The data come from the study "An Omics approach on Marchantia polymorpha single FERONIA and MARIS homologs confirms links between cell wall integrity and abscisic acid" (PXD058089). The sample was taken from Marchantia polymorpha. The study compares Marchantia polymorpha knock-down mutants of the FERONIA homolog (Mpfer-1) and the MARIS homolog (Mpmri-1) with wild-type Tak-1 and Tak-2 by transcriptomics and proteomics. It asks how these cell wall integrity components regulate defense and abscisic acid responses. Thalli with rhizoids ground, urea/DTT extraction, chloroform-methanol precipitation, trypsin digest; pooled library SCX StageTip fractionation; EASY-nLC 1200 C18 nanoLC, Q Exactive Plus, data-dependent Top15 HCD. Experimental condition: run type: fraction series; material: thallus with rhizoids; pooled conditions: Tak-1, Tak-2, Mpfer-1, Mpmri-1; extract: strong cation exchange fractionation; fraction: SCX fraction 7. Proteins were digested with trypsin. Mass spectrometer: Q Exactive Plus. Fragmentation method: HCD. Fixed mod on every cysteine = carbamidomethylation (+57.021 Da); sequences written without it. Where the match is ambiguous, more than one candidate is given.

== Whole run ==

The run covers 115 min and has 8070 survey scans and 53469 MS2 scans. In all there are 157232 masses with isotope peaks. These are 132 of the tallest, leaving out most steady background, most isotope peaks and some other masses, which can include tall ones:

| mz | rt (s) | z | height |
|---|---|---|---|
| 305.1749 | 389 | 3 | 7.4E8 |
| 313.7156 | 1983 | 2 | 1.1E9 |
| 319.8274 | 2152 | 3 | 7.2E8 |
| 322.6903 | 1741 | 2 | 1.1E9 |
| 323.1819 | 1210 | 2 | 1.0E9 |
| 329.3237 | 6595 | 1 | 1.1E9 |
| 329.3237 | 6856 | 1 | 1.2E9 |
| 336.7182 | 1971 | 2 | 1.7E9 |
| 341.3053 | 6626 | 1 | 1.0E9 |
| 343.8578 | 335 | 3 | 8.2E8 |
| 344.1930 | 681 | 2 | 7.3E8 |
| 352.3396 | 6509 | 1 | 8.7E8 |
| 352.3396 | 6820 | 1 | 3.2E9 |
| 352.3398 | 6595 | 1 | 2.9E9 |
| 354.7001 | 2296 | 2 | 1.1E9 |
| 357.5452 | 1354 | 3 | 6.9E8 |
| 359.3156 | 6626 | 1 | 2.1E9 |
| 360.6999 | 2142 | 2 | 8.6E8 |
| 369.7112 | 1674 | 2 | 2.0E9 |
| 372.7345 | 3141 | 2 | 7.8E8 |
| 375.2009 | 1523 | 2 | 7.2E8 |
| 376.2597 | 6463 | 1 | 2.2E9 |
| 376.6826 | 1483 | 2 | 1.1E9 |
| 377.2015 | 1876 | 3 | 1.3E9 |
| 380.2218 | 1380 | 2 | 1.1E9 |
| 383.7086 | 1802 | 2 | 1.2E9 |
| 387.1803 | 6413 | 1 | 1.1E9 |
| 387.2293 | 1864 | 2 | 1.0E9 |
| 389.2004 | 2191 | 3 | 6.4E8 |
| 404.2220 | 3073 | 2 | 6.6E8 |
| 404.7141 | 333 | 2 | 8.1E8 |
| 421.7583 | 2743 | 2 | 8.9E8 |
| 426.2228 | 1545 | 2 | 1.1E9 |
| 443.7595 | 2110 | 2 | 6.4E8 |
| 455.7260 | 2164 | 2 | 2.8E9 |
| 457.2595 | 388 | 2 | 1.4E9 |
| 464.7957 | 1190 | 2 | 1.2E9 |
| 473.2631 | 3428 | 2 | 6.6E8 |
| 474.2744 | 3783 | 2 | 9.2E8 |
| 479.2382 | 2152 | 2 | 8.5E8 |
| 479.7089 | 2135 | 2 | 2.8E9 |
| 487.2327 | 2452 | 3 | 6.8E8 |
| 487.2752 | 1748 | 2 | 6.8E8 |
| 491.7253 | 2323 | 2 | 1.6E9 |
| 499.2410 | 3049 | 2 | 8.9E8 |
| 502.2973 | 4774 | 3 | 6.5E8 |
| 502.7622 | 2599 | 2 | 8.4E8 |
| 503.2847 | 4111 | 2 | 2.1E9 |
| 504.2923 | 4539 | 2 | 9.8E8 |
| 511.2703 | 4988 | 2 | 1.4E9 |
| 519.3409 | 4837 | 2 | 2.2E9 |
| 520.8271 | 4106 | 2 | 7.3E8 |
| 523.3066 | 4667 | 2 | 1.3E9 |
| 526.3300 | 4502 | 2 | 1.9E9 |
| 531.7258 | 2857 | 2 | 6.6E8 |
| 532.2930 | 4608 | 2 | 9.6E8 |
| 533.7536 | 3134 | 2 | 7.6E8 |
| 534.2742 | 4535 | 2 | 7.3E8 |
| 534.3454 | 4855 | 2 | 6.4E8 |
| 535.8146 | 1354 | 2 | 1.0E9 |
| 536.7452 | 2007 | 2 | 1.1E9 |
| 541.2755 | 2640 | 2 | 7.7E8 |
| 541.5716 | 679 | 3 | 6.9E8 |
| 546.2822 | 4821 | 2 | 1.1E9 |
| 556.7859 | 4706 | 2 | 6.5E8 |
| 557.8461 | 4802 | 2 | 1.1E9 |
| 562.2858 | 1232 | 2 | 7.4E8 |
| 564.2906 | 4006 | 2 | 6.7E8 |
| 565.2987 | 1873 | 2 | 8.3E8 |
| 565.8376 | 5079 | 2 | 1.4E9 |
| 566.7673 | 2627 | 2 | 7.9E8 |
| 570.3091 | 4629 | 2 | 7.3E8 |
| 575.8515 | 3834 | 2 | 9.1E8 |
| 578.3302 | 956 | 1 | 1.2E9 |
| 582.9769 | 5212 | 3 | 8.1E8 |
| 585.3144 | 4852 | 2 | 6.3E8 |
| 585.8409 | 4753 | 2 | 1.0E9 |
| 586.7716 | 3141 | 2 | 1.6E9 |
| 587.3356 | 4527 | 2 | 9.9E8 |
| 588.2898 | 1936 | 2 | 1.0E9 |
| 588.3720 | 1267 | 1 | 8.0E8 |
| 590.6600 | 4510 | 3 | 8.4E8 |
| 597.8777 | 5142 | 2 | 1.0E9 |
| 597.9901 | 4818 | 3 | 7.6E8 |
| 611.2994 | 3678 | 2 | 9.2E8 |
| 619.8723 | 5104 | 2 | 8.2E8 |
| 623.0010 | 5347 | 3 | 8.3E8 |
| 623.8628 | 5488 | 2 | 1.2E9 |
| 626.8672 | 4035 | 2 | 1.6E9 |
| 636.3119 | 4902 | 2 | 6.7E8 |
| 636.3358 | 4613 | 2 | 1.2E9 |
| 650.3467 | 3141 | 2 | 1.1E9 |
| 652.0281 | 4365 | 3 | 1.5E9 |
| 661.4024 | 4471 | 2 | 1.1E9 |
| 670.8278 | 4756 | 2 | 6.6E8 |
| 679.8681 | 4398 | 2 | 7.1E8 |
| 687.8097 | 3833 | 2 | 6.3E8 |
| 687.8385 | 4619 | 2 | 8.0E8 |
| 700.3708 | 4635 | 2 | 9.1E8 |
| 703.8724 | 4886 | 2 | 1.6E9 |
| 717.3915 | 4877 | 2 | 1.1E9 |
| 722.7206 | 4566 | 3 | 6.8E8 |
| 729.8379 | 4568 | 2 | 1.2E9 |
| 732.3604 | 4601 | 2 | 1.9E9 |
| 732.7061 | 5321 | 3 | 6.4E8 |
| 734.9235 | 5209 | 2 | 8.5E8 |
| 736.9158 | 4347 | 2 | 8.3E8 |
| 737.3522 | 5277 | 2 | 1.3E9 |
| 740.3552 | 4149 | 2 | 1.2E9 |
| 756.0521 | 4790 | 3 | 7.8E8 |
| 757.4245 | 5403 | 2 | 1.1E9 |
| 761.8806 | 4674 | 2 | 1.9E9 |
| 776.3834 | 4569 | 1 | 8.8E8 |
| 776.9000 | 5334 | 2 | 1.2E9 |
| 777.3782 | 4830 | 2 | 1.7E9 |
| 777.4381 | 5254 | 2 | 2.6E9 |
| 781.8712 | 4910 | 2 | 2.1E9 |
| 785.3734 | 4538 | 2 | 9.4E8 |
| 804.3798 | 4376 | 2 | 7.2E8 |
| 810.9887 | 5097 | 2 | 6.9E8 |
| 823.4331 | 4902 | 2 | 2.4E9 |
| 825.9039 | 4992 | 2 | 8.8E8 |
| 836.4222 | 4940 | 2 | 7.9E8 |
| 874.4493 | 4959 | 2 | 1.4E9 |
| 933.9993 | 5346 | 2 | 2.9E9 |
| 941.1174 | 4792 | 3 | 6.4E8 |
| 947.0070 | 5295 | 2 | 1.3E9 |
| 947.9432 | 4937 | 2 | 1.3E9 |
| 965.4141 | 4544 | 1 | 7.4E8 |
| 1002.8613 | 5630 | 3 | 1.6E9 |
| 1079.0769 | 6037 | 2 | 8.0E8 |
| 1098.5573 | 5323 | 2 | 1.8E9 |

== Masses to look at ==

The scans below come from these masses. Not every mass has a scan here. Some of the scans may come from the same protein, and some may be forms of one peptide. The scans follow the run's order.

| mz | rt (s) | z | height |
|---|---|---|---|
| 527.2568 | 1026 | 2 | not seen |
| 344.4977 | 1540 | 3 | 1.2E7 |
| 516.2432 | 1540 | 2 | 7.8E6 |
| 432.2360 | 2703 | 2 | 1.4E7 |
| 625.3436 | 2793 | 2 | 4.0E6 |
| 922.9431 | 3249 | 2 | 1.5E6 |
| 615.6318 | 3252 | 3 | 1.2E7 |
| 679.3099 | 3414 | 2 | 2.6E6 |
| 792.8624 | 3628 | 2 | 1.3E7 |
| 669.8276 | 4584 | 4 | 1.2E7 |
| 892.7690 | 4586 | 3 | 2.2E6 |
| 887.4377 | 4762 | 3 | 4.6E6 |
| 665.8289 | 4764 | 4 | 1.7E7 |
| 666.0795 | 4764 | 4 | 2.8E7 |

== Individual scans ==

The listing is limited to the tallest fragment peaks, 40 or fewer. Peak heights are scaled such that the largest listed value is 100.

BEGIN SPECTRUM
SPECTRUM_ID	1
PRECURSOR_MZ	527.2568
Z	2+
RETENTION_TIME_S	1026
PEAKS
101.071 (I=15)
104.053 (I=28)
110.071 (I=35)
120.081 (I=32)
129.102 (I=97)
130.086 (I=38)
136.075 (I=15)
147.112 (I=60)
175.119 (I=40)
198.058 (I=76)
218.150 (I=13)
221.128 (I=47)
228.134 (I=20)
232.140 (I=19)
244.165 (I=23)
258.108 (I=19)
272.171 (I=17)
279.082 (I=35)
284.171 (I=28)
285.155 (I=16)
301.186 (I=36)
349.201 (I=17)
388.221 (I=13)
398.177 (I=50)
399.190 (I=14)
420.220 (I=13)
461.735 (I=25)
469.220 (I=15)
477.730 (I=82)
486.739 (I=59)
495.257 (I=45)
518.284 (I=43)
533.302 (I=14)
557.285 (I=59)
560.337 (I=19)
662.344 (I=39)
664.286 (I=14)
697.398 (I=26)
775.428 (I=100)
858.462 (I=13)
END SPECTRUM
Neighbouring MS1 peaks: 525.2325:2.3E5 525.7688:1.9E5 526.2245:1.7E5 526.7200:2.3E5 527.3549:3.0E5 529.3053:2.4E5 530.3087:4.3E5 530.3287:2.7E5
Candidate: MM(+15.99)IEETKR
How sure: high
Other contenders: M(+15.99)MIEETKR [very low]
Source protein: T-complex protein 1 subunit epsilon (AXG93_392s1240, A0A176WSJ9)
Fragment assignments for the first candidate: 175.119 -> y1; 533.302 -> y4; 662.344 -> y5; 775.428 -> y6; 388.221 -> y6^2+; 461.735 -> y7^2+; 279.082 -> b2; 858.462 -> y7-CH4SO; 495.257 -> parent-CH4SO^2+; 104.053 -> imm(M)

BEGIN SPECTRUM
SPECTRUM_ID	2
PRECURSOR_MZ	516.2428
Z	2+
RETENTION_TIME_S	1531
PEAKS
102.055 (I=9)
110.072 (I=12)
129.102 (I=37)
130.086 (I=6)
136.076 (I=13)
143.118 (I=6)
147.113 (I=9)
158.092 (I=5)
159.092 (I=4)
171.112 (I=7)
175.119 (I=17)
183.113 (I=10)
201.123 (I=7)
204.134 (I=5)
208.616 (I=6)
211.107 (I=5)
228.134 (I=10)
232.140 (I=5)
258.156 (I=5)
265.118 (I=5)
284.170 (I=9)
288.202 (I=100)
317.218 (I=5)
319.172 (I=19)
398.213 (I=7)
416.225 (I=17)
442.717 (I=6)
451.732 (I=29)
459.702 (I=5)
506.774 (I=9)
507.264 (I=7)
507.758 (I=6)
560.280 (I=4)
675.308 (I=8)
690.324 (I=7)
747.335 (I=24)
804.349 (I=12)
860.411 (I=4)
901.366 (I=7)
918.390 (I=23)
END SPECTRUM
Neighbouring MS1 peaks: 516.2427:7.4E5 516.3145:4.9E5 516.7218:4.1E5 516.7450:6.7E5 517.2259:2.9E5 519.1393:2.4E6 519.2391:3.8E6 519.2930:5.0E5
Candidate: INEDEFHK
How sure: very high
Other contenders: none close
Source protein: Uncharacterized protein (MARPO_0008s0219, A0A2R6XMZ4)
Fragment assignments: 147.113 -> y1; 284.170 -> y2; 560.280 -> y4; 675.308 -> y5; 804.349 -> y6; 918.390 -> y7; 459.702 -> y7^2+; 228.134 -> b2; 129.102 -> y1-H2O; 130.086 -> y1-NH3; 901.366 -> y7-NH3; 211.107 -> b2-NH3; 102.055 -> imm(E); 110.072 -> imm(H)

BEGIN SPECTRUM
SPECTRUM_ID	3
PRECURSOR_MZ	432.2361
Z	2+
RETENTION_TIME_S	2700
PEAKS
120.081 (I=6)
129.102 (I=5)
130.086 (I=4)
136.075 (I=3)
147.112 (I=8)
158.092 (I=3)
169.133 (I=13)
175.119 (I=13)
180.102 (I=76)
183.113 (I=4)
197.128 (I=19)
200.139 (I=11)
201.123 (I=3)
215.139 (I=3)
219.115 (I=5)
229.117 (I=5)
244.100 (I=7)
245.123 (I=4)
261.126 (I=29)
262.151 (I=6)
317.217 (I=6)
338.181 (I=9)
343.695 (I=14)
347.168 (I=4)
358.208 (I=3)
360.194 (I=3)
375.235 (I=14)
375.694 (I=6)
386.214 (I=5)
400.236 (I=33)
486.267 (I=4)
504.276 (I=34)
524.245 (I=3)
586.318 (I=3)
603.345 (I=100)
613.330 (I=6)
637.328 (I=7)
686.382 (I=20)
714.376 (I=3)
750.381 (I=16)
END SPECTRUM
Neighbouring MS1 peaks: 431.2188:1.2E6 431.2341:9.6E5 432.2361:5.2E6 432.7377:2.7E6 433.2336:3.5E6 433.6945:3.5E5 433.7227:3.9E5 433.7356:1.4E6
Candidate: LM(+15.99)VELSR
How sure: very high
Other contenders: none close
Source protein: T-complex protein 1 subunit epsilon (AXG93_392s1240, A0A176WSJ9)
Fragment assignments: 175.119 -> y1; 262.151 -> y2; 375.235 -> y3; 504.276 -> y4; 603.345 -> y5; 750.381 -> y6; 375.694 -> y6^2+; 261.126 -> b2; 360.194 -> b3; 158.092 -> y1-NH3; 245.123 -> y2-NH3; 358.208 -> y3-NH3; 486.267 -> y4-H2O; 586.318 -> y5-NH3; 686.382 -> y6-CH4SO; 343.695 -> y6-CH4SO^2+; 197.128 -> b2-CH4SO; 400.236 -> parent-CH4SO^2+; 183.113 -> int LS-H2O; 201.123 -> int LS; 229.117 -> int VE

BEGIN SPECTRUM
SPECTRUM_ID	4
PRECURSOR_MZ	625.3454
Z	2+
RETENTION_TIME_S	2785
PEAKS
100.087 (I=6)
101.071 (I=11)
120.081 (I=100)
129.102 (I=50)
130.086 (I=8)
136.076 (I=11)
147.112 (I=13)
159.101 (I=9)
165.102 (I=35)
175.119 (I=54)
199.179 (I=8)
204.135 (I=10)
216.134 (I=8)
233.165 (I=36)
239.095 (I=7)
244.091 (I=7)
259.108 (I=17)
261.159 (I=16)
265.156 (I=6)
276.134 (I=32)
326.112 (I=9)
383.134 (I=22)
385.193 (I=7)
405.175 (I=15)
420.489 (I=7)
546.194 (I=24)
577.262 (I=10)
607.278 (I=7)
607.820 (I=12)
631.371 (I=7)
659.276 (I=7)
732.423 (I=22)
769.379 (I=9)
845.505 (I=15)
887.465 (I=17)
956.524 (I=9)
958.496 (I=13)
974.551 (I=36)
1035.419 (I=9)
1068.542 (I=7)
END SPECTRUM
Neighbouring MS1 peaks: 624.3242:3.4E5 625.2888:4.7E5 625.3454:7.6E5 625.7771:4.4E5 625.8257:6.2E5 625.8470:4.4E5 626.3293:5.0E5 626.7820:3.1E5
Candidate: FQELTADKLGK
How sure: very high
Other contenders: none close
Source protein: T-complex protein 1 subunit epsilon (AXG93_392s1240, A0A176WSJ9)
Fragment assignments: 147.112 -> y1; 204.135 -> y2; 631.371 -> y6; 732.423 -> y7; 845.505 -> y8; 974.551 -> y9; 276.134 -> b2; 405.175 -> b3; 129.102 -> y1-H2O; 130.086 -> y1-NH3; 259.108 -> b2-NH3; 101.071 -> imm(Q); 120.081 -> imm(F)

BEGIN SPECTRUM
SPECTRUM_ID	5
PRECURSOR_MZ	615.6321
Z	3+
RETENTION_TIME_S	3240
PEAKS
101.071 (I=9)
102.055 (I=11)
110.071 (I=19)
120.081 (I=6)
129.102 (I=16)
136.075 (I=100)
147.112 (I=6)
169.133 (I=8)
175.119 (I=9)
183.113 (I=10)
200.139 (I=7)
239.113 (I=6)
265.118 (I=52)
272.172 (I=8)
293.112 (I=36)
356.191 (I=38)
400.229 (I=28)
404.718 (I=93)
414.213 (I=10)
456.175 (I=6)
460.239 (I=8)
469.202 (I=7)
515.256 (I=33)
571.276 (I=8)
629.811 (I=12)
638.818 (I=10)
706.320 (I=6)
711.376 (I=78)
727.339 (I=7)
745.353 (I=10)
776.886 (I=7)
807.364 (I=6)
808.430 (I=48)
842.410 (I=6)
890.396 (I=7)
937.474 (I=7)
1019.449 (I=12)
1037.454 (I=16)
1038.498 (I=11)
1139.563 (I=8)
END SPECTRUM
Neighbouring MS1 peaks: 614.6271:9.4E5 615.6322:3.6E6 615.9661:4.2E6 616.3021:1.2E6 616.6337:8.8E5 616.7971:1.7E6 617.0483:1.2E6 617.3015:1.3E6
Candidate: YEYIHTTEPPVDQPR
How sure: very high
Other contenders: none close
Source protein: Uncharacterized protein (MARPO_0008s0219, A0A2R6XMZ4)
Fragment assignments: 175.119 -> y1; 272.172 -> y2; 400.229 -> y3; 515.256 -> y4; 711.376 -> y6; 356.191 -> y6^2+; 808.430 -> y7; 404.718 -> y7^2+; 937.474 -> y8; 1139.563 -> y10; 638.818 -> y11^2+; 776.886 -> y13^2+; 293.112 -> b2; 456.175 -> b3; 706.320 -> b5; 807.364 -> b6; 1037.454 -> b8; 460.239 -> y8-H2O^2+; 629.811 -> y11-H2O^2+; 890.396 -> b7-H2O; 1019.449 -> b8-H2O; 265.118 -> a2; 239.113 -> int HT; 414.213 -> int YIH; 469.202 -> int HTTE; 101.071 -> imm(Q); 102.055 -> imm(E); 110.071 -> imm(H); 136.075 -> imm(Y)

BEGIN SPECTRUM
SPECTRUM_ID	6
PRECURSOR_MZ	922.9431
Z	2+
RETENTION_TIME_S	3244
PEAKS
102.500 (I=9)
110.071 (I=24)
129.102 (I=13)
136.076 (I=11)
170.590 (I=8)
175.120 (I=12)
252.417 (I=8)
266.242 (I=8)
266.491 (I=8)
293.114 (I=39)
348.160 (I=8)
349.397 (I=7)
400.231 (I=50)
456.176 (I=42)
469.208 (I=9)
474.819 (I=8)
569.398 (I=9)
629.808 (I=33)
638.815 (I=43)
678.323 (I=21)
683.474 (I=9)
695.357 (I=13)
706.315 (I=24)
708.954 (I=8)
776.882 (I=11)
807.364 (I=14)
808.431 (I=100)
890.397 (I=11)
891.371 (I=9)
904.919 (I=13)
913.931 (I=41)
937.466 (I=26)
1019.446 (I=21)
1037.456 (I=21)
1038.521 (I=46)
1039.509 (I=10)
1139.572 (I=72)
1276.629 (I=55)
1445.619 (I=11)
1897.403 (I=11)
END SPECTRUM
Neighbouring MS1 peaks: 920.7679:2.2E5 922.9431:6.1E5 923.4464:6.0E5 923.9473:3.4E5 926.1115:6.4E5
Same neutral mass as scan 5, at another charge and at about the same time. Recurring here: scan 5's b8, y1, y3, y7, y8, y10, y11^2+ and y13^2+.
Candidate: YEYIHTTEPPVDQPR
How sure: very high
Other contenders: none close
Source protein: Uncharacterized protein (MARPO_0008s0219, A0A2R6XMZ4)
Fragment assignments: 175.120 -> y1; 400.231 -> y3; 808.431 -> y7; 937.466 -> y8; 1038.521 -> y9; 1139.572 -> y10; 1276.629 -> y11; 638.815 -> y11^2+; 695.357 -> y12^2+; 776.882 -> y13^2+; 293.114 -> b2; 456.176 -> b3; 706.315 -> b5; 807.364 -> b6; 1037.456 -> b8; 629.808 -> y11-H2O^2+; 890.397 -> b7-H2O; 1019.446 -> b8-H2O; 678.323 -> a5; 913.931 -> parent-H2O^2+; 110.071 -> imm(H); 136.076 -> imm(Y)

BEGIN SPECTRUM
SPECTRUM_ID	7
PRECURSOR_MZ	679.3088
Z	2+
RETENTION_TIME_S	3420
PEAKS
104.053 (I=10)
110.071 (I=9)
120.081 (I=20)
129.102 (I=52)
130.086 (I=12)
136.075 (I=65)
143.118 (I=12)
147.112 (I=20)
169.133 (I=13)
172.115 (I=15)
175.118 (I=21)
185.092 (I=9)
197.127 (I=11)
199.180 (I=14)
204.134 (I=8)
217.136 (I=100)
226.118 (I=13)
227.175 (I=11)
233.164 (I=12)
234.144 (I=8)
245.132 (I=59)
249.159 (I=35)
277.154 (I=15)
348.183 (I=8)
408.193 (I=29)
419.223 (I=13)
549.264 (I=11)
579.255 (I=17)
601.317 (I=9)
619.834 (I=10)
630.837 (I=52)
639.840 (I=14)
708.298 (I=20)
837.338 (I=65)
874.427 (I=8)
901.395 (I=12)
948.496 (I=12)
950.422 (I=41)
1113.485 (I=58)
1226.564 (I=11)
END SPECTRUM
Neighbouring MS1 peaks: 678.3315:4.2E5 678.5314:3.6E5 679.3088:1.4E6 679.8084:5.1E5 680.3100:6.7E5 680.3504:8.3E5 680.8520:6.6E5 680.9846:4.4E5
Candidate: MLYIEECANSK
How sure: very high
Other contenders: none close
Source protein: T-complex protein 1 subunit epsilon (AXG93_392s1240, A0A176WSJ9)
Fragment assignments: 147.112 -> y1; 234.144 -> y2; 348.183 -> y3; 419.223 -> y4; 579.255 -> y5; 708.298 -> y6; 837.338 -> y7; 950.422 -> y8; 1113.485 -> y9; 1226.564 -> y10; 245.132 -> b2; 408.193 -> b3; 129.102 -> y1-H2O; 130.086 -> y1-NH3; 217.136 -> a2; 249.159 -> int LY-CO; 277.154 -> int LY; 104.053 -> imm(M); 136.075 -> imm(Y)

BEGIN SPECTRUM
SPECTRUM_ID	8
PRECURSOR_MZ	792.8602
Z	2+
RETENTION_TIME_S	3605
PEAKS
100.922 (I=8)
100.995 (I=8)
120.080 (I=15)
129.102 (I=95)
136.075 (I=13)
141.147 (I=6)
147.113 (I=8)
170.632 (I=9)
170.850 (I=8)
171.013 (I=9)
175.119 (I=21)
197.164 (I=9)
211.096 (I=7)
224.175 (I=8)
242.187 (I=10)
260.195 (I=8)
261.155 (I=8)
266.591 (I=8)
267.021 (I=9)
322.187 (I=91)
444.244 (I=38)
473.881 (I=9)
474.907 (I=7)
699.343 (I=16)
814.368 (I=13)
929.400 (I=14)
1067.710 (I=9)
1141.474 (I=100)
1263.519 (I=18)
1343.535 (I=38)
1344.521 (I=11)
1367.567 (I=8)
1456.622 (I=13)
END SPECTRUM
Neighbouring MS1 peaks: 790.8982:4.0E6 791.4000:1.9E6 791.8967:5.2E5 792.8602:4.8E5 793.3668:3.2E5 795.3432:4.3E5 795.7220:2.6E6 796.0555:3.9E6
Candidate: KISDPDDDVYDFR
How sure: very high
Other contenders: none close
Source protein: Uncharacterized protein (MARPO_0008s0219, A0A2R6XMZ4)
Fragment assignments: 175.119 -> y1; 322.187 -> y2; 699.343 -> y5; 814.368 -> y6; 929.400 -> y7; 1141.474 -> y9; 1343.535 -> y11; 1456.622 -> y12; 242.187 -> b2; 444.244 -> b4; 1263.519 -> b11; 224.175 -> b2-H2O; 120.080 -> imm(F); 136.075 -> imm(Y)

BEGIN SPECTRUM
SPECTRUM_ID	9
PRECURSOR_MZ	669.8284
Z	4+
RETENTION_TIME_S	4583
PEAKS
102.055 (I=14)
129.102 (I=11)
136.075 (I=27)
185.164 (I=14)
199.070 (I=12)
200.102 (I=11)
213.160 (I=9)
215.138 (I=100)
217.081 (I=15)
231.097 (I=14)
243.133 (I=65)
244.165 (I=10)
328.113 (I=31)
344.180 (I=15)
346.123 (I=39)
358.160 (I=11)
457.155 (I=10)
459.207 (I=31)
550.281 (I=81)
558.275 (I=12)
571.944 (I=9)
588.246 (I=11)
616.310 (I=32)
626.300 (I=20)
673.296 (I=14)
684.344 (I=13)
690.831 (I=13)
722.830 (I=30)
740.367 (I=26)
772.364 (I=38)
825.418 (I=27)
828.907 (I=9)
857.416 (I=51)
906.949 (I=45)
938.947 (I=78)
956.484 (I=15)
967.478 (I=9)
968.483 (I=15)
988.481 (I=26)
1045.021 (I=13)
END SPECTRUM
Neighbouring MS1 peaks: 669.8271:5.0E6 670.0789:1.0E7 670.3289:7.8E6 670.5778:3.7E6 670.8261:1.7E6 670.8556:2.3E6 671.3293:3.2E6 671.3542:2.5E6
Candidate: LEDTELVYGIVVDKDM(+15.99)SHPQM(+15.99)PK
How sure: very high
Other contenders: none close
Source protein: T-complex protein 1 subunit epsilon (AXG93_392s1240, A0A176WSJ9)
Fragment assignments: 244.165 -> y2; 616.310 -> y5; 673.296 -> y11^2+; 722.830 -> y12^2+; 772.364 -> y13^2+; 828.907 -> y14^2+; 857.416 -> y15^2+; 571.944 -> y15^3+; 938.947 -> y16^2+; 626.300 -> y16^3+; 988.481 -> y17^2+; 1045.021 -> y18^2+; 243.133 -> b2; 358.160 -> b3; 459.207 -> b4; 588.246 -> b5; 129.102 -> y1-H2O; 690.831 -> y12-CH4SO^2+; 740.367 -> y13-CH4SO^2+; 825.418 -> y15-CH4SO^2+; 906.949 -> y16-CH4SO^2+; 956.484 -> y17-CH4SO^2+; 215.138 -> a2; 185.164 -> int LV-CO; 199.070 -> int DT-H2O; 213.160 -> int LV; 217.081 -> int DT; 231.097 -> int TE; 328.113 -> int EDT-H2O; 344.180 -> int TEL; 346.123 -> int EDT; 102.055 -> imm(E); 136.075 -> imm(Y)

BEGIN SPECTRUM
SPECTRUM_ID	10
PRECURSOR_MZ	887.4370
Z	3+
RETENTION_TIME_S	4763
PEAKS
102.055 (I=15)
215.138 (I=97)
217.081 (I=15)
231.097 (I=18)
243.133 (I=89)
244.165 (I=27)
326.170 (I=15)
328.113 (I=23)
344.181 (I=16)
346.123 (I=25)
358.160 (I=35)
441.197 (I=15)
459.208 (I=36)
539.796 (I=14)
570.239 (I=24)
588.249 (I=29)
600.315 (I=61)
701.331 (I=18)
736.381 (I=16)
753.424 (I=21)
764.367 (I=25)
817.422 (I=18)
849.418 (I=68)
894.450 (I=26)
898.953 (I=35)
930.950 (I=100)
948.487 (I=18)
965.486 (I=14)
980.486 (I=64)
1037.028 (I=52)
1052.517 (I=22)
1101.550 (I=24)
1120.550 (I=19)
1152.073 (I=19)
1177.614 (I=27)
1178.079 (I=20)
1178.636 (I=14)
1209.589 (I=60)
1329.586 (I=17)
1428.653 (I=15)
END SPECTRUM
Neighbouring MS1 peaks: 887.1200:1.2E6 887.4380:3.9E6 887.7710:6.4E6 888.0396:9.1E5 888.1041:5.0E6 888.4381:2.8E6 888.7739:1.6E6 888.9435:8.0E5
Relative to scan 9, this peptide measures about 16.00 Da lighter. Shared peaks include that scan's b2, b3, b4, b5 and y2. Shifted by that mass, divided by the ion's charge: that scan's y5 to 600.315, y13^2+ to 764.367, y15^2+ to 849.418, y16^2+ to 930.950, y17^2+ to 980.486.
Candidate: LEDTELVYGIVVDKDM(+15.99)SHPQMPK
How sure: very high
Other contenders: none close
Source protein: T-complex protein 1 subunit epsilon (AXG93_392s1240, A0A176WSJ9)
Fragment assignments: 244.165 -> y2; 600.315 -> y5; 1329.586 -> y11; 1428.653 -> y12; 764.367 -> y13^2+; 849.418 -> y15^2+; 930.950 -> y16^2+; 980.486 -> y17^2+; 1037.028 -> y18^2+; 1101.550 -> y19^2+; 1152.073 -> y20^2+; 1209.589 -> y21^2+; 243.133 -> b2; 358.160 -> b3; 459.208 -> b4; 588.249 -> b5; 701.331 -> b6; 817.422 -> y15-CH4SO^2+; 898.953 -> y16-CH4SO^2+; 948.487 -> y17-CH4SO^2+; 441.197 -> b4-H2O; 570.239 -> b5-H2O; 215.138 -> a2; 217.081 -> int DT; 231.097 -> int TE; 326.170 -> int TEL-H2O; 328.113 -> int EDT-H2O; 344.181 -> int TEL; 346.123 -> int EDT; 102.055 -> imm(E)

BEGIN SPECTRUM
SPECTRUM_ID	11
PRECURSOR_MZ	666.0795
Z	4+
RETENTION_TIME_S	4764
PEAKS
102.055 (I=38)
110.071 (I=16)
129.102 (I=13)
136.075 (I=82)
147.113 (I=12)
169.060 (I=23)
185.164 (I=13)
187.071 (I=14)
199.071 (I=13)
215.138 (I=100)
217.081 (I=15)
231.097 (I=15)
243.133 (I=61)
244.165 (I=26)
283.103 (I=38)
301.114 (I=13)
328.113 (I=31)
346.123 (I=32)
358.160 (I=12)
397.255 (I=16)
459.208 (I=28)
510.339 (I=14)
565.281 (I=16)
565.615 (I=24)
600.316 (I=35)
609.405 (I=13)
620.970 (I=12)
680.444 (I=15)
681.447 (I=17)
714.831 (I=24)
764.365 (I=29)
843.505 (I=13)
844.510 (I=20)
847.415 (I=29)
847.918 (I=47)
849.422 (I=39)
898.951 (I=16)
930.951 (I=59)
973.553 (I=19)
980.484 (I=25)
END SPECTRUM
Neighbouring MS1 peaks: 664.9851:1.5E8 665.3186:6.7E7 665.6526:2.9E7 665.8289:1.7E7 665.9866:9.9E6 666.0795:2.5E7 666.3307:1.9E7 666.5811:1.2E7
Candidate: LEDTELVYGIVVDKDM(+15.99)SHPQMPK at M+1
How sure: high
Other contenders: none close
Source protein: T-complex protein 1 subunit epsilon (AXG93_392s1240, A0A176WSJ9)
Fragment assignments: 147.113 -> y1; 244.165 -> y2; 600.316 -> y5; 714.831 -> y12^2+; 764.365 -> y13^2+; 849.422 -> y15^2+; 930.951 -> y16^2+; 620.970 -> y16^3+; 980.484 -> y17^2+; 243.133 -> b2; 358.160 -> b3; 459.208 -> b4; 129.102 -> y1-H2O; 898.951 -> y16-CH4SO^2+; 215.138 -> a2; 199.071 -> int DT-H2O; 217.081 -> int DT; 231.097 -> int TE; 328.113 -> int EDT-H2O; 346.123 -> int EDT; 102.055 -> imm(E); 110.071 -> imm(H); 136.075 -> imm(Y)

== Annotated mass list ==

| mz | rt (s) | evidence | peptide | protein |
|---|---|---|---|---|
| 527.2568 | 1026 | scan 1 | MM(+15.99)IEETKR (site uncertain) | T-complex protein 1 subunit epsilon (A0A176WSJ9) |
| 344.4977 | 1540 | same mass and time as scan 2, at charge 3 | INEDEFHK | Uncharacterized protein (A0A2R6XMZ4) |
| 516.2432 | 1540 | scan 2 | INEDEFHK | Uncharacterized protein (A0A2R6XMZ4) |
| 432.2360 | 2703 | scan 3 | LM(+15.99)VELSR | T-complex protein 1 subunit epsilon (A0A176WSJ9) |
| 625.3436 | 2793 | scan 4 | FQELTADKLGK | T-complex protein 1 subunit epsilon (A0A176WSJ9) |
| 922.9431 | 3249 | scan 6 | YEYIHTTEPPVDQPR | Uncharacterized protein (A0A2R6XMZ4) |
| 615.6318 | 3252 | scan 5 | YEYIHTTEPPVDQPR | Uncharacterized protein (A0A2R6XMZ4) |
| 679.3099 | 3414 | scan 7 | MLYIEECANSK | T-complex protein 1 subunit epsilon (A0A176WSJ9) |
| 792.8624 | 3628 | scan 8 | KISDPDDDVYDFR | Uncharacterized protein (A0A2R6XMZ4) |
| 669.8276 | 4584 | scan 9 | LEDTELVYGIVVDKDM(+15.99)SHPQM(+15.99)PK | T-complex protein 1 subunit epsilon (A0A176WSJ9) |
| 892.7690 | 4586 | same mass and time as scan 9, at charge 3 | LEDTELVYGIVVDKDM(+15.99)SHPQM(+15.99)PK | T-complex protein 1 subunit epsilon (A0A176WSJ9) |
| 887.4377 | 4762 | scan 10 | LEDTELVYGIVVDKDM(+15.99)SHPQMPK | T-complex protein 1 subunit epsilon (A0A176WSJ9) |
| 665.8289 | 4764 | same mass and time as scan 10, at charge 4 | LEDTELVYGIVVDKDM(+15.99)SHPQMPK | T-complex protein 1 subunit epsilon (A0A176WSJ9) |
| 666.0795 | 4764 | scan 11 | LEDTELVYGIVVDKDM(+15.99)SHPQMPK at M+1 | T-complex protein 1 subunit epsilon (A0A176WSJ9) |

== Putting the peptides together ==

- Scans 1, 3, 4, 7, 9, 10 and 11: 5 peptides of T-complex protein 1 subunit epsilon (AXG93_392s1240, A0A176WSJ9). These scans cover residues 86-92, 215-237, 341-351, 367-377 and 389-396 of its 535 residues.
- Scans 2, 5, 6 and 8: 3 peptides of Uncharacterized protein (MARPO_0008s0219, A0A2R6XMZ4). These scans cover residues 143-150, 162-174 and 207-221 of its 341 residues.